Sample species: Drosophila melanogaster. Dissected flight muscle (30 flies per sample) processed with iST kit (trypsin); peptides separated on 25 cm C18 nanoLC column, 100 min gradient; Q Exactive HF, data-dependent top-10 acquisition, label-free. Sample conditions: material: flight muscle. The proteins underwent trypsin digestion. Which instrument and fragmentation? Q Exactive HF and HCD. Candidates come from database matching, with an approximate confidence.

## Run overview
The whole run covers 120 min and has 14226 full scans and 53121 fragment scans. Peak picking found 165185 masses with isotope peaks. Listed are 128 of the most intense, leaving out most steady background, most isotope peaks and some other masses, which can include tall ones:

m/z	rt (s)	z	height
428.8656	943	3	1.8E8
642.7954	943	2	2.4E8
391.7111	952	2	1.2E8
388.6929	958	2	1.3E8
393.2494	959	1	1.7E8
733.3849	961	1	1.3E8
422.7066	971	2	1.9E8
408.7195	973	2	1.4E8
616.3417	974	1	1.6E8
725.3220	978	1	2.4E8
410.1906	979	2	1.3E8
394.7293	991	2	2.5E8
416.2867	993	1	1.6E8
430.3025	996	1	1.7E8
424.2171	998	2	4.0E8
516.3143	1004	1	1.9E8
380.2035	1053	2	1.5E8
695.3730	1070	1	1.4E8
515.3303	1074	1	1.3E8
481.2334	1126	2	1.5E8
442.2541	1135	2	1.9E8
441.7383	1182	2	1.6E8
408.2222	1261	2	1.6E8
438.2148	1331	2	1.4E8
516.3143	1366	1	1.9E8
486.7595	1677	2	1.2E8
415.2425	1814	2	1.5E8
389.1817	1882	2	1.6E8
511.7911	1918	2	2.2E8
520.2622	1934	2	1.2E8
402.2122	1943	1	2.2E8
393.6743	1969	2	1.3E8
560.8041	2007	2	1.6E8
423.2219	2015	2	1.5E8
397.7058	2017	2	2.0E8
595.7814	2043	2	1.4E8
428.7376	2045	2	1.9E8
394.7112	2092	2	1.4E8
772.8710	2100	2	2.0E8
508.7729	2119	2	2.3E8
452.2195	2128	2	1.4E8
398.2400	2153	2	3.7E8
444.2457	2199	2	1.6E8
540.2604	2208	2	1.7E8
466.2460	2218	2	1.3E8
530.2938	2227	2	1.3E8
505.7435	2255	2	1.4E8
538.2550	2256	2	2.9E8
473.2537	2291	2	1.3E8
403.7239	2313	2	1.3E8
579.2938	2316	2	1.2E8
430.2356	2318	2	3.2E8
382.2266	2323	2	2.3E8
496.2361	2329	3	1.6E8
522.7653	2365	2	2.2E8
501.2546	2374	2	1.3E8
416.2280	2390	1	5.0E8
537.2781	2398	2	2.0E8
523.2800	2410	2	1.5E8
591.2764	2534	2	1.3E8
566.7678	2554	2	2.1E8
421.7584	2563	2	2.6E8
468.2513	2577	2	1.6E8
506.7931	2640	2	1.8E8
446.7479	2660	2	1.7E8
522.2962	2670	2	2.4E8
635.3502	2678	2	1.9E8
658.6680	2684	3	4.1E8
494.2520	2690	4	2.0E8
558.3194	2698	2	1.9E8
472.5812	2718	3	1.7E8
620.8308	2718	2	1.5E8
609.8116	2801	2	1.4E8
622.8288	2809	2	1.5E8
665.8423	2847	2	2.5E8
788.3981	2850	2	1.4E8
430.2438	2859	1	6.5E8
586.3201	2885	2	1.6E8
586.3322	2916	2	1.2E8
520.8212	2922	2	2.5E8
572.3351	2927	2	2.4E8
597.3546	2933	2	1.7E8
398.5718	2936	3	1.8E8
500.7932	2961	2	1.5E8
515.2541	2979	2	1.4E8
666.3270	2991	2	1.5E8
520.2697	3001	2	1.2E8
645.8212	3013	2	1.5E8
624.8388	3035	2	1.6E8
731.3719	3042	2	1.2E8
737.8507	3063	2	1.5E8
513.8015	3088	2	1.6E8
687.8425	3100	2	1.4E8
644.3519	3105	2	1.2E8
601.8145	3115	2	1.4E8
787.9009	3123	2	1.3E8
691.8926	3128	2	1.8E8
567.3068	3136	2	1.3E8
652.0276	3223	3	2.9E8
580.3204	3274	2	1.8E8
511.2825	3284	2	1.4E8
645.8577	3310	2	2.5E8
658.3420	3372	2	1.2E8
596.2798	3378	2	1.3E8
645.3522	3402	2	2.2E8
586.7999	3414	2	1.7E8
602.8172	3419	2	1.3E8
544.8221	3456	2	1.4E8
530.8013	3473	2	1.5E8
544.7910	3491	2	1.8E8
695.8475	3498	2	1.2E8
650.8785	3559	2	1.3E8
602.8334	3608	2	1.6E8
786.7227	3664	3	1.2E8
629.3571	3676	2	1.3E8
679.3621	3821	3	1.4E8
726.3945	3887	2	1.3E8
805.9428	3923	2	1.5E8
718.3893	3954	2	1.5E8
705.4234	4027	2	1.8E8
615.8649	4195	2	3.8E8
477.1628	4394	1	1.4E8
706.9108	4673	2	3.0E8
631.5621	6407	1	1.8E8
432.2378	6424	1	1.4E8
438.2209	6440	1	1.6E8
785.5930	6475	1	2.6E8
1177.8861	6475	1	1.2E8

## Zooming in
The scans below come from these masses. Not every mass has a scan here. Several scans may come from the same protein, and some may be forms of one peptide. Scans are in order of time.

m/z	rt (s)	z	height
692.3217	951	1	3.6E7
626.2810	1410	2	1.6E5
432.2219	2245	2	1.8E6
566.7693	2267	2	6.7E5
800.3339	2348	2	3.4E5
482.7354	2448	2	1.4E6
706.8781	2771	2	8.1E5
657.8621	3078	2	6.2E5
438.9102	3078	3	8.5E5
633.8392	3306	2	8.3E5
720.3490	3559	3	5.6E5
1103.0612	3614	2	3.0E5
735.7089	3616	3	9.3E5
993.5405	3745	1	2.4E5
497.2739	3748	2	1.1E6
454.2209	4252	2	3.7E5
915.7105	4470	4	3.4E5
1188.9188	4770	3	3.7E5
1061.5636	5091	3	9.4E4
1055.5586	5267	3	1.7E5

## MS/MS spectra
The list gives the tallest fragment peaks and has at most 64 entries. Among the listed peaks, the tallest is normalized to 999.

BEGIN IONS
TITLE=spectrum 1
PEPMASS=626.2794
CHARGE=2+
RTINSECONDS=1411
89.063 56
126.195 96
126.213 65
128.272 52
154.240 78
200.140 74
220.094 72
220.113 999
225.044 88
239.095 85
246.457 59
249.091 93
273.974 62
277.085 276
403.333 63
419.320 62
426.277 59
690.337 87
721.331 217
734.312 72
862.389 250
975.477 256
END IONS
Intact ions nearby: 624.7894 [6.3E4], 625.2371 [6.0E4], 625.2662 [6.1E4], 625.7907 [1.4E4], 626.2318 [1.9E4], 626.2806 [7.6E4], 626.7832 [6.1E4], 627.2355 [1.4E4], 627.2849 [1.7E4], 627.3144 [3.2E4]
Top candidate: M[Oxidation]ELGDEEERK
Est. probability: 90%
Protein: Dystroglycan 1 (Dg, A0A0C4DHF6)
Fragment matches:
- a2+, 249.09
- b2+, 277.09
- y5+, 690.34
- y7+, 862.39
- y8+, 975.48

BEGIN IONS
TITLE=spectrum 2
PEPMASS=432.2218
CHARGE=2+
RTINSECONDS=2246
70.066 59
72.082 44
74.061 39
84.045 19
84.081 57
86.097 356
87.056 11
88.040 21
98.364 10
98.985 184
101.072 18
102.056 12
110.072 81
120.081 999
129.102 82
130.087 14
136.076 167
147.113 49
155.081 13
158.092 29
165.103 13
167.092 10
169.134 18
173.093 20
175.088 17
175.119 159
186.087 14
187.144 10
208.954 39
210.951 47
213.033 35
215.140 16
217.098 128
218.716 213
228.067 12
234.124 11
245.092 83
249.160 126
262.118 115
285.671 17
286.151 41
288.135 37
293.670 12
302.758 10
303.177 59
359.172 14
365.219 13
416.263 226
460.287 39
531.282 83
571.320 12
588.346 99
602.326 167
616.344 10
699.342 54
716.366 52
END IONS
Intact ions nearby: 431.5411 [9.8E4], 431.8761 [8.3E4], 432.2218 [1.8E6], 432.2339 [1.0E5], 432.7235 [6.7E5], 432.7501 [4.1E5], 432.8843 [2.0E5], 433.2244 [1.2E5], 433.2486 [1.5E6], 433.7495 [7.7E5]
Top candidate: FNADLQR
Est. probability: 99%
Protein: Dystroglycan 1 (Dg, A0A0C4DHF6)
Fragment matches:
- imm Q-NH3, 84.05
- imm L/I, 86.10
- imm N, 87.06
- imm D, 88.04
- imm Q, 101.07
- imm F, 120.08
- y1-NH3+, 158.09
- y1+, 175.12
- internal NA, 186.09
- a2+, 234.12
- b2-NH3+, 245.09
- b2+, 262.12
- y2-NH3+, 286.15
- y2+, 303.18
- y3+, 416.26
- y4+, 531.28
- y5+, 602.33
- y6-NH3+, 699.34
- y6+, 716.37

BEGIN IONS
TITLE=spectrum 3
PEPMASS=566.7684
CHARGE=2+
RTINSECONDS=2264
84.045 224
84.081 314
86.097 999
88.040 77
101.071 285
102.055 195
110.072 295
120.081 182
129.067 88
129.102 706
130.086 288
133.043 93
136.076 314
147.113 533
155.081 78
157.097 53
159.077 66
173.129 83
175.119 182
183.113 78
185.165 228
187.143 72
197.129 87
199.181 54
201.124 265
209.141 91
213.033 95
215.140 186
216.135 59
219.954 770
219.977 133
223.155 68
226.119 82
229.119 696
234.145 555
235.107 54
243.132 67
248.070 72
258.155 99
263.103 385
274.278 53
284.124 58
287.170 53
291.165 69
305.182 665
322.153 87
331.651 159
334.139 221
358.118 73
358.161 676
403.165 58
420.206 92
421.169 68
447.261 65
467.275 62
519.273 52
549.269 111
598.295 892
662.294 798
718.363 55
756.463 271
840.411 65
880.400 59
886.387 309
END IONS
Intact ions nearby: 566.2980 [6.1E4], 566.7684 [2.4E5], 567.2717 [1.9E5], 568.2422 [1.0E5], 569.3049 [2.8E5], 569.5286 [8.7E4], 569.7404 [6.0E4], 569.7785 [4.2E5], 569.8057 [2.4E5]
Top candidate: LDEIPQDM[Oxidation]R
Est. probability: 95%
Protein: Elongation factor G, mitochondrial (mEFG1, Q9VM33)
Fragment matches:
- imm E-H2O, 84.05
- imm L/I, 86.10
- imm D, 88.04
- imm Q, 101.07
- imm E, 102.06
- y1+, 175.12
- a2+, 201.12
- b2+, 229.12
- y2-CH4SO+, 258.16
- y2+, 322.15
- y5++, 331.65
- b3+, 358.16
- y5-CH4SO+, 598.30
- y5+, 662.29

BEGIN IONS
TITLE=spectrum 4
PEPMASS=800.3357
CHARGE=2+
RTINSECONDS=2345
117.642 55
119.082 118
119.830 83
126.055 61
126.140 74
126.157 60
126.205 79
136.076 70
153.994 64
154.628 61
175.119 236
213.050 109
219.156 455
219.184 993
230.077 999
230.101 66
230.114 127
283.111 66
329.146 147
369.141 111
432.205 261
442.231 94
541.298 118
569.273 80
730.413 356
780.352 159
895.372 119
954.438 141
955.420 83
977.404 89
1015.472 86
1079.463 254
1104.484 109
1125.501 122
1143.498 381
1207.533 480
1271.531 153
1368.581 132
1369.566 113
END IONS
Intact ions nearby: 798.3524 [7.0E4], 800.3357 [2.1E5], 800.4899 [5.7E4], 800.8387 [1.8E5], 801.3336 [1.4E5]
Top candidate: DNVGATM[Oxidation]DSM[Oxidation]ELER
Est. probability: 90%
Protein: Elongation factor G, mitochondrial (mEFG1, Q9VM33)
Fragment matches:
- y1+, 175.12
- b2-NH3+, 213.05
- b2+, 230.08
- internal GAT, 230.11
- b3+, 329.15
- b4-NH3+, 369.14
- y6+, 780.35
- y7+, 895.37
- y9-CH4SO+, 1079.46
- y11-CH4SO+, 1207.53
- y11+, 1271.53

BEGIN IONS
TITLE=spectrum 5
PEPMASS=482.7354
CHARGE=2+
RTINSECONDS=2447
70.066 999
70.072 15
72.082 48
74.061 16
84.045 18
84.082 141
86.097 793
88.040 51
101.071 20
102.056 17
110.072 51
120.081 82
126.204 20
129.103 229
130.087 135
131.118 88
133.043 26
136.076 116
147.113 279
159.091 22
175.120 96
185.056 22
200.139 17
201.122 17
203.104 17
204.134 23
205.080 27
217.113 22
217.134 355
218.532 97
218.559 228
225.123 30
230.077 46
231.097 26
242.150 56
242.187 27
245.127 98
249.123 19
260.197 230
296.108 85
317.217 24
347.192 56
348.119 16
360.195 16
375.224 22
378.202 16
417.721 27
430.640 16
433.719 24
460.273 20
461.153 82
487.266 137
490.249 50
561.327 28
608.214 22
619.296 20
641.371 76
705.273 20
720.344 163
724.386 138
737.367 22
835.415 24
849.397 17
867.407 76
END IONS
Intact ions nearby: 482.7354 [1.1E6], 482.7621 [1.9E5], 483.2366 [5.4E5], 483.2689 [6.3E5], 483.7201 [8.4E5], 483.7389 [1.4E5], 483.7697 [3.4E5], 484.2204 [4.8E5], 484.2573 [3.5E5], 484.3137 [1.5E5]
Top candidate: PFTEDDIK
Est. probability: 99%
Protein: Elongation factor G, mitochondrial (mEFG1, Q9VM33)
Fragment matches:
- imm P, 70.07
- imm T, 74.06
- imm E-H2O, 84.05
- imm K-NH3, 84.08
- imm L/I, 86.10
- imm D, 88.04
- imm E, 102.06
- imm F, 120.08
- y1-H2O+, 129.10
- y1-NH3+, 130.09
- y1+, 147.11
- internal TE-CO, 203.10
- a2+, 217.13
- internal TE, 231.10
- y2-H2O+, 242.19
- b2+, 245.13
- internal FT, 249.12
- y2+, 260.20
- y3+, 375.22
- internal TEDD, 461.15
- y4+, 490.25
- y5+, 619.30
- b6+, 705.27
- y6+, 720.34
- y7-H2O+, 849.40
- y7+, 867.41

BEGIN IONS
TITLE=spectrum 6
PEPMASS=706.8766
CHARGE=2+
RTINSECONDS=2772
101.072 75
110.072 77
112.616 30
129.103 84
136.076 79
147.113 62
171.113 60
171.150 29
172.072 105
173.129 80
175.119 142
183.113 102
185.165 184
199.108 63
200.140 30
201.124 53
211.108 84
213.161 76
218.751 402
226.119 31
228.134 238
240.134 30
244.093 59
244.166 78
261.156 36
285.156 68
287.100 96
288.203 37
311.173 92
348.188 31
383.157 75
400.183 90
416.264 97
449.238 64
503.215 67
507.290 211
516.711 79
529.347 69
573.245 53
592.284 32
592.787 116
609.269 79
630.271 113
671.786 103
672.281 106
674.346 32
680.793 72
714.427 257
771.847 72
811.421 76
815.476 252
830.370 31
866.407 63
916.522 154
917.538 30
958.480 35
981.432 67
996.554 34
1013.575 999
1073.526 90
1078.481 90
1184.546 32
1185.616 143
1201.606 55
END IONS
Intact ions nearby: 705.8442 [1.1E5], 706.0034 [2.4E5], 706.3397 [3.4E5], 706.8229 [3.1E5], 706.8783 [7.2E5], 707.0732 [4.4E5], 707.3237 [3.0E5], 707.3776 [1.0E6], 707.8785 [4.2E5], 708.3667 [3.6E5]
Top candidate: LNGDPTTGQIQIR
Est. probability: 99%
Protein: Dystroglycan 1 (Dg, A0A0C4DHF6)
Fragment matches:
- imm Q, 101.07
- internal PT-CO, 171.11
- internal NG, 172.07
- y1+, 175.12
- internal PT, 199.11
- a2+, 200.14
- b2-NH3+, 211.11
- b2+, 228.13
- b3+, 285.16
- internal NGD, 287.10
- y2+, 288.20
- b4-NH3+, 383.16
- b4+, 400.18
- y3+, 416.26
- y9++, 507.29
- y4+, 529.35
- y6+, 714.43
- y7+, 815.48
- b9-H2O+, 866.41
- y8+, 916.52
- y9-NH3+, 996.55
- y9+, 1013.58
- y11+, 1185.62

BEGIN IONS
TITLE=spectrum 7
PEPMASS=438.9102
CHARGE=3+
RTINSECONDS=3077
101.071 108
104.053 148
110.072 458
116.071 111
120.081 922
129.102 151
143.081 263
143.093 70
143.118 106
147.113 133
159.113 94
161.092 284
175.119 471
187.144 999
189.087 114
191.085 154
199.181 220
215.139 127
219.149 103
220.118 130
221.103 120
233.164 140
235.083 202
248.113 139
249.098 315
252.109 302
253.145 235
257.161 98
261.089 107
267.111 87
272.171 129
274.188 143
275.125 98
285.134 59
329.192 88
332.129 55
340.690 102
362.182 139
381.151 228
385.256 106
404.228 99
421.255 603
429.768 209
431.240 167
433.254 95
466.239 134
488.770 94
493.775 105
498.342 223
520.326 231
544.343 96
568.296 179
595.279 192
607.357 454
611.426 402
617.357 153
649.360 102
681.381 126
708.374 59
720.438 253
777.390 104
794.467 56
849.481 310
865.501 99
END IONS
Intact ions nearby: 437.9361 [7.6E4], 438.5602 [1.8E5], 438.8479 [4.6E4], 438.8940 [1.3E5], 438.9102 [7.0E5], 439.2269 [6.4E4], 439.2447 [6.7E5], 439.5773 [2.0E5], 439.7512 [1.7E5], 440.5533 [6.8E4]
Top candidate: TINHEISVFVR
Est. probability: 99%
Protein: Dystroglycan 1 (Dg, A0A0C4DHF6)
Fragment matches:
- imm H, 110.07
- imm F, 120.08
- y1+, 175.12
- a2+, 187.14
- b2+, 215.14
- internal HE-H2O, 249.10
- internal NH, 252.11
- y2-NH3+, 257.16
- internal HE, 267.11
- y2+, 274.19
- internal NHE, 381.15
- y3-NH3+, 404.23
- y3+, 421.26
- b4+, 466.24
- y8++, 493.78
- y4+, 520.33
- b5+, 595.28
- y5+, 607.36
- b6+, 708.37
- y6+, 720.44
- b7-H2O+, 777.39
- y7+, 849.48
Probable co-eluting peptide: TSMEALIHHFK [z=3] - y1+ 147.11, b2+ 189.09, y3+ 431.24, y4+ 568.30, y5+ 681.38, y6+ 794.47, y7+ 865.50

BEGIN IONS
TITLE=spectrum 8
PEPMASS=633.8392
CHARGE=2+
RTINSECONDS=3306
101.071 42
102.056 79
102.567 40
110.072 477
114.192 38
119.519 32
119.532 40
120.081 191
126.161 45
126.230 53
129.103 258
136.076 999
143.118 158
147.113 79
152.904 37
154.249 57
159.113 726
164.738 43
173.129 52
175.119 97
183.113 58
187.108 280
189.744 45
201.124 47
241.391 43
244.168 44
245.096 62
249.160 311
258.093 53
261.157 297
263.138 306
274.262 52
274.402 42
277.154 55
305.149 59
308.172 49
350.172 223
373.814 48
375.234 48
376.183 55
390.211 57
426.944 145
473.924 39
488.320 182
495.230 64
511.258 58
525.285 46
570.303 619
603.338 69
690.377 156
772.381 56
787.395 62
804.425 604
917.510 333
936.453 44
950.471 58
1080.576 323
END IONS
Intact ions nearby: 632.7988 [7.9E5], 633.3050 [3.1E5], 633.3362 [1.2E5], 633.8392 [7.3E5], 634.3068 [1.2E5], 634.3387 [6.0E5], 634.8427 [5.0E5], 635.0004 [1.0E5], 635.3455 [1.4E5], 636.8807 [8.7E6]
Top candidate: SVYLNSDLSLR
Est. probability: 99%
Protein: Dystroglycan 1 (Dg, A0A0C4DHF6)
Fragment matches:
- imm Y, 136.08
- a2+, 159.11
- internal LS-CO, 173.13
- y1+, 175.12
- internal LS-H2O, 183.11
- b2+, 187.11
- internal LS, 201.12
- internal YL-CO, 249.16
- internal VY, 263.14
- internal YL, 277.15
- b3+, 350.17
- y3+, 375.23
- y4+, 488.32
- y5+, 603.34
- y6+, 690.38
- y7-NH3+, 787.40
- y7+, 804.43
- y8+, 917.51
- y9+, 1080.58

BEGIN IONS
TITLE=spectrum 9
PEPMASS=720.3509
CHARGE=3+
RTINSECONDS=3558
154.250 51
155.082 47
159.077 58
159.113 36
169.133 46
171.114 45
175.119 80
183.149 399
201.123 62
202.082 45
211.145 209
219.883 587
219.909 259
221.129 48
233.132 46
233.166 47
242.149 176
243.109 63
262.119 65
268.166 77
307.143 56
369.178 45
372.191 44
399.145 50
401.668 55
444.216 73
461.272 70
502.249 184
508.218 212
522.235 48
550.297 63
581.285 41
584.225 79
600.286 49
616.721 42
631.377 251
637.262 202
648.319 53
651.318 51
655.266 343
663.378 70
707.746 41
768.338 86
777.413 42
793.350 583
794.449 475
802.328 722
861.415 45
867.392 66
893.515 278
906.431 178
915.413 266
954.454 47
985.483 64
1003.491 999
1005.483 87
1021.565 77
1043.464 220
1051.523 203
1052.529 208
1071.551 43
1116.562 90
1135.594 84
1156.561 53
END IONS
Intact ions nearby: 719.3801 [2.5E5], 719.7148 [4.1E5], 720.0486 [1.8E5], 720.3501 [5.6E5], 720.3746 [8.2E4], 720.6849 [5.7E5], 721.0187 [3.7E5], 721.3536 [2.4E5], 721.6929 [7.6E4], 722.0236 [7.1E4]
Top candidate: M[Oxidation]NHNAAFIQLPIGVESNC[Carbamidomethyl]K
Est. probability: 99%
Protein: Elongation factor G, mitochondrial (mEFG1, Q9VM33)
Fragment matches:
- internal IG, 171.11
- internal LP-CO, 183.15
- internal SN, 202.08
- internal LP, 211.15
- internal IQ, 242.15
- internal PIG, 268.17
- y2+, 307.14
- b3+, 399.15
- b7++, 401.67
- y9++, 502.25
- y4+, 508.22
- b9++, 522.24
- b5+, 584.23
- y5+, 637.26
- b6+, 655.27
- y7+, 793.35
- b7+, 802.33
- b16-NH3++, 861.42
- y8+, 906.43
- b8+, 915.41
- y9-H2O+, 985.48
- y9+, 1003.49
- b9+, 1043.46
- y10+, 1116.56
- b10+, 1156.56

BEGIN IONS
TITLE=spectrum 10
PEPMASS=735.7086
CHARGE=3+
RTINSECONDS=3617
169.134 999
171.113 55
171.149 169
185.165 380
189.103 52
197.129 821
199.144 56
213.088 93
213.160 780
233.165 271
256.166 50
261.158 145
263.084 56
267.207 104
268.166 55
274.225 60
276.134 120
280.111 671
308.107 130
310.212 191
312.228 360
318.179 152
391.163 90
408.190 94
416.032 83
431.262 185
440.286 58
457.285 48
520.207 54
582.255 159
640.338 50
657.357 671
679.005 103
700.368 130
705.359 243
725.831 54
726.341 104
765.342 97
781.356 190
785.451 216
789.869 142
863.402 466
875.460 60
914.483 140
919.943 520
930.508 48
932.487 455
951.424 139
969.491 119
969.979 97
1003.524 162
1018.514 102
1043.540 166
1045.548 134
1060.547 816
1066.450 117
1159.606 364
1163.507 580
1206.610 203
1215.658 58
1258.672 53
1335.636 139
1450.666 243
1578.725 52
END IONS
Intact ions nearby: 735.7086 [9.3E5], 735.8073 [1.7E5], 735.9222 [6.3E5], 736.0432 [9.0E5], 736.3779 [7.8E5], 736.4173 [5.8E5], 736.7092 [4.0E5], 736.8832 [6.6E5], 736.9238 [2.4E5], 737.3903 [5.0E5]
Top candidate: GIPVIFQDEYEEKPEIGNK
Est. probability: 99%
Protein: Dystroglycan 1 (Dg, A0A0C4DHF6)
Fragment matches:
- b2+, 171.11
- y2+, 261.16
- b3+, 268.17
- internal IPV, 310.21
- y3+, 318.18
- internal FQD, 391.16
- y4+, 431.26
- internal FQDE, 520.21
- y6-NH3+, 640.34
- y6+, 657.36
- y17+++, 679.01
- internal PVIFQD, 700.37
- y12++, 725.83
- y13-NH3++, 781.36
- y7+, 785.45
- y13++, 789.87
- y14++, 863.40
- y8+, 914.48
- y15++, 919.94
- y16++, 969.49
- y9+, 1043.54
- y10+, 1206.61
- y11+, 1335.64
- y12+, 1450.67
- y13+, 1578.73
Probable co-eluting peptide: VLVVGAGGIGC[Carbamidomethyl]EVLK [z=2] - b2+ 213.16, b3+ 312.23, y6+ 705.36, y8+ 875.46, y9+ 932.49, y10+ 1003.52, y11+ 1060.55

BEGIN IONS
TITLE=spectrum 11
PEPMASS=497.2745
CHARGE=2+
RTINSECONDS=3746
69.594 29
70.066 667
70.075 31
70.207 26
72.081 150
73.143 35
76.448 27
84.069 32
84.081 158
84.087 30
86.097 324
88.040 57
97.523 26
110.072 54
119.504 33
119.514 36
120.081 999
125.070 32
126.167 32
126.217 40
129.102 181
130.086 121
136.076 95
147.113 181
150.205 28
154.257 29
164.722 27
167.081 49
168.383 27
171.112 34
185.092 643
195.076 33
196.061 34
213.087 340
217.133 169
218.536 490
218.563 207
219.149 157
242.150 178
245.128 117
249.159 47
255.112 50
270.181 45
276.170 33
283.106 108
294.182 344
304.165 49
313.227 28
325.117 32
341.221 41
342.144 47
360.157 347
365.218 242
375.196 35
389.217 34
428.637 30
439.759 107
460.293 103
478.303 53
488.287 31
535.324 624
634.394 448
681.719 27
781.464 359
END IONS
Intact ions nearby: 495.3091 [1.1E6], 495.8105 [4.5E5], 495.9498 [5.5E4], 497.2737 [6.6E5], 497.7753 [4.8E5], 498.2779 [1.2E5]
Top candidate: DPFVGLAFK
Est. probability: 99%
Protein: Elongation factor G, mitochondrial (mEFG1, Q9VM33)
Fragment matches:
- imm P, 70.07
- imm V, 72.08
- imm K-NH3, 84.08
- imm L/I, 86.10
- a1+, 88.04
- imm F, 120.08
- y1-H2O+, 129.10
- y1-NH3+, 130.09
- y1+, 147.11
- internal GL, 171.11
- a2+, 185.09
- b2-H2O+, 195.08
- b2+, 213.09
- internal PF-CO, 217.13
- internal GLA, 242.15
- internal PF, 245.13
- internal VGL, 270.18
- y2-H2O+, 276.17
- y2+, 294.18
- internal FVG, 304.17
- internal VGLA, 341.22
- b3-H2O+, 342.14
- b3+, 360.16
- y3+, 365.22
- internal GLAF, 389.22
- y8++, 439.76
- y4-H2O+, 460.29
- y4+, 478.30
- y5+, 535.32
- y6+, 634.39
- y7+, 781.46

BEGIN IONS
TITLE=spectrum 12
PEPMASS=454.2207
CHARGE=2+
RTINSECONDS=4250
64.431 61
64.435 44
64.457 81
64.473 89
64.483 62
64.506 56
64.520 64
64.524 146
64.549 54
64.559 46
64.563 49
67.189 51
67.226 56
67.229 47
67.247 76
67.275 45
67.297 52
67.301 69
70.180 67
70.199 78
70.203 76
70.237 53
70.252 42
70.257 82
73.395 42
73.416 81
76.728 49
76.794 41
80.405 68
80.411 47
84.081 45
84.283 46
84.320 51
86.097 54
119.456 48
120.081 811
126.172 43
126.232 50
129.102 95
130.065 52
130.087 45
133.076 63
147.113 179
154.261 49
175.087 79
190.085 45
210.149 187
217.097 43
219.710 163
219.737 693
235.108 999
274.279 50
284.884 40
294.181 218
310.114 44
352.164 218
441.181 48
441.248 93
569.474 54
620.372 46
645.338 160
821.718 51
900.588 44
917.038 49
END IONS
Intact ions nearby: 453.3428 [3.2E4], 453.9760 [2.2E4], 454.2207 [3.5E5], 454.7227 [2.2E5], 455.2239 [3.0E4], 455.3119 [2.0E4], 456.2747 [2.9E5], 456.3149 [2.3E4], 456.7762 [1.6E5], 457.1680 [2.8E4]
Top candidate: DFGFFFK
Est. probability: 70%
Other contenders: another sequence or form, 30%
Protein: Dystroglycan 1 (Dg, A0A0C4DHF6), if the peptide is right
Fragment matches:
- imm K-NH3, 84.08
- imm F, 120.08
- y1-H2O+, 129.10
- y1-NH3+, 130.09
- y1+, 147.11
- a2+, 235.11
- y2+, 294.18
- internal FGF, 352.16
- y3+, 441.25
- y5+, 645.34

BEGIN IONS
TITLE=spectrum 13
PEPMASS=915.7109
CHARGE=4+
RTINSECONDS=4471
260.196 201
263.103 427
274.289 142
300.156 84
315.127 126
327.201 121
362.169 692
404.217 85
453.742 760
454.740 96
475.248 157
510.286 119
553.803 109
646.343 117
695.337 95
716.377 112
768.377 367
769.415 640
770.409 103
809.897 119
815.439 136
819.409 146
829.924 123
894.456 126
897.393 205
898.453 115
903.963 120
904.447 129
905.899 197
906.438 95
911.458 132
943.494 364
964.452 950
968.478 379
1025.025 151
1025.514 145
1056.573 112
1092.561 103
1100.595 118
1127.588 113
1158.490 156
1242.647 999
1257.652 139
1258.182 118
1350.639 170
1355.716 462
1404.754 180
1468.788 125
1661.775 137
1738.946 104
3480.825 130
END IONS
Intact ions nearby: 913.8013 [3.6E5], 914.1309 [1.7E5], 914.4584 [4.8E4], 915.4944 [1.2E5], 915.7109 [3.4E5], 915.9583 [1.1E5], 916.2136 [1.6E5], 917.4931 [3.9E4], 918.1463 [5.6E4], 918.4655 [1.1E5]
Top candidate: RQELIEHLSNADETLGELFLEEKPFTEDDIK isolated at M+1
Est. probability: 90%
Protein: Elongation factor G, mitochondrial (mEFG1, Q9VM33)
Fragment matches:
- y2+, 260.20
- internal LGE, 300.16
- b7++, 453.74
- b8++, 510.29
- b9++, 553.80
- b11++, 646.34
- b12-NH3++, 695.34
- b13++, 768.38
- b6+, 769.42
- b20+++, 770.41
- b14-H2O++, 809.90
- b16++, 903.96
- y8+, 964.45
- b17++, 968.48
- b18++, 1025.03
- y9+, 1092.56
- y11+, 1350.64

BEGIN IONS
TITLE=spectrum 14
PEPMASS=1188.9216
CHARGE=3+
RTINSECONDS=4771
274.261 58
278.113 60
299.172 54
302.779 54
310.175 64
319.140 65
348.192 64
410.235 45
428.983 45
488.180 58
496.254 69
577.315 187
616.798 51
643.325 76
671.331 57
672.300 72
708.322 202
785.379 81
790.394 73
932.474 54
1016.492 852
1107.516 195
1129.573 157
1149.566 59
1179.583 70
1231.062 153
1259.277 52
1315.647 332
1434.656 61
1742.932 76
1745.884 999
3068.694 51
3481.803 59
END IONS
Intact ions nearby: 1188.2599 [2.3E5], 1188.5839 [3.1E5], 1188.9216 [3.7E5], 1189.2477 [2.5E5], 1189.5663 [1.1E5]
Top candidate: no confident match

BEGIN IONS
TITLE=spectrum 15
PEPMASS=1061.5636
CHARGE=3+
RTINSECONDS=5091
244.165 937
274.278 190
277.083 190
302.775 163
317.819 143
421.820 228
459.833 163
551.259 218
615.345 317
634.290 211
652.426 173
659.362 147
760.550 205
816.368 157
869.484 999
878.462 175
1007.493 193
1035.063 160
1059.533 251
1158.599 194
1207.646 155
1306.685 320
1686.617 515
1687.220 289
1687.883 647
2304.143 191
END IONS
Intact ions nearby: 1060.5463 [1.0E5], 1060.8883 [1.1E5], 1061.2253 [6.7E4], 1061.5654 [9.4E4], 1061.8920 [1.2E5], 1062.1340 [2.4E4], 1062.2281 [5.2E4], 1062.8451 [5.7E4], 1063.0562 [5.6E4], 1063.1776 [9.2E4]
Top candidate: IIGVM[Oxidation]EPLPPNQNTLLEFVDETVGTNVPK isolated at M+2
Est. probability: 55%
Other contenders: another sequence or form, 45%
Protein: Elongation factor G, mitochondrial (mEFG1, Q9VM33), if the peptide is right
Fragment matches:
- y2+, 244.17
- internal PPNQN, 551.26
- y6+, 615.35
- b8+, 869.48
- y10+, 1059.53
- y11+, 1158.60

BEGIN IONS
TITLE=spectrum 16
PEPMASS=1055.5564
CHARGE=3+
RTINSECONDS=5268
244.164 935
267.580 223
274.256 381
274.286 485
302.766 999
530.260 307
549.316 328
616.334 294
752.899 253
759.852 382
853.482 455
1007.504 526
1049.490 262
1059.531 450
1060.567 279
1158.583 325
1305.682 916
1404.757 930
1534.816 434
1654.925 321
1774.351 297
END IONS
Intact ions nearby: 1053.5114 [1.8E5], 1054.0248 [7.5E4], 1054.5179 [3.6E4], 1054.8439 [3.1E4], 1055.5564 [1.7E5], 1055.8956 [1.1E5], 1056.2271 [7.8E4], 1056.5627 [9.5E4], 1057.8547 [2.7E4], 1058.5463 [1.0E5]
Top candidate: IIGVMEPLPPNQNTLLEFVDETVGTNVPK
Est. probability: 60%
Other contenders: another sequence or form, 40%
Protein: Elongation factor G, mitochondrial (mEFG1, Q9VM33), if the peptide is right
Fragment matches:
- y2+, 244.16
- y10++, 530.26
- b8+, 853.48
- y10+, 1059.53
- y11+, 1158.58
- y12+, 1305.68

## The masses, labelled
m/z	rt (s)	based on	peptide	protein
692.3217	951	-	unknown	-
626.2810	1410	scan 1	M[Oxidation]ELGDEEERK	Dystroglycan 1 (A0A0C4DHF6)
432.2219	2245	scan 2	FNADLQR	Dystroglycan 1 (A0A0C4DHF6)
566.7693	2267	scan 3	LDEIPQDM[Oxidation]R	mEFG1
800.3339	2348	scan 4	DNVGATM[Oxidation]DSM[Oxidation]ELER	mEFG1
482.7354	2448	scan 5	PFTEDDIK	mEFG1
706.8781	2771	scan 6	LNGDPTTGQIQIR	Dystroglycan 1 (A0A0C4DHF6)
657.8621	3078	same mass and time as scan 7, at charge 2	TINHEISVFVR	Dystroglycan 1 (A0A0C4DHF6)
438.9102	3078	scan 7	TINHEISVFVR	Dystroglycan 1 (A0A0C4DHF6)
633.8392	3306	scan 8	SVYLNSDLSLR	Dystroglycan 1 (A0A0C4DHF6)
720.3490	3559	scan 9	M[Oxidation]NHNAAFIQLPIGVESNC[Carbamidomethyl]K	mEFG1
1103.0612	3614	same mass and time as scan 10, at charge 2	GIPVIFQDEYEEKPEIGNK	Dystroglycan 1 (A0A0C4DHF6)
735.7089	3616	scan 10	GIPVIFQDEYEEKPEIGNK	Dystroglycan 1 (A0A0C4DHF6)
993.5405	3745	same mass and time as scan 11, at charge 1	DPFVGLAFK	mEFG1
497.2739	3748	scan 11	DPFVGLAFK	mEFG1
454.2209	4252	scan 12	DFGFFFK (uncertain)	Dystroglycan 1 (A0A0C4DHF6), if the peptide is right
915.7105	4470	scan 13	RQELIEHLSNADETLGELFLEEKPFTEDDIK isolated at M+1	mEFG1
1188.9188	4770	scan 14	unknown	-
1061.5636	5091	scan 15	IIGVM[Oxidation]EPLPPNQNTLLEFVDETVGTNVPK isolated at M+2 (uncertain)	mEFG1, if the peptide is right
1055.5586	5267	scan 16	IIGVMEPLPPNQNTLLEFVDETVGTNVPK (uncertain)	mEFG1, if the peptide is right

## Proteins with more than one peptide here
- Scans 1, 2, 6, 7, 8 and 10: 6 peptides of Dystroglycan 1 (Dg, A0A0C4DHF6). These scans cover residues 757-767, 1002-1008, 1017-1029, 1066-1076, 1166-1175 and 1181-1199 of its 1262 residues. Scan 12 may belong here too.
- Scans 3, 4, 5, 9, 11 and 13: 6 peptides of Elongation factor G, mitochondrial (mEFG1, Q9VM33). These scans cover residues 79-92, 190-208, 231-239, 246-276 and 345-353 of its 745 residues. Scans 15 and 16 may belong here too.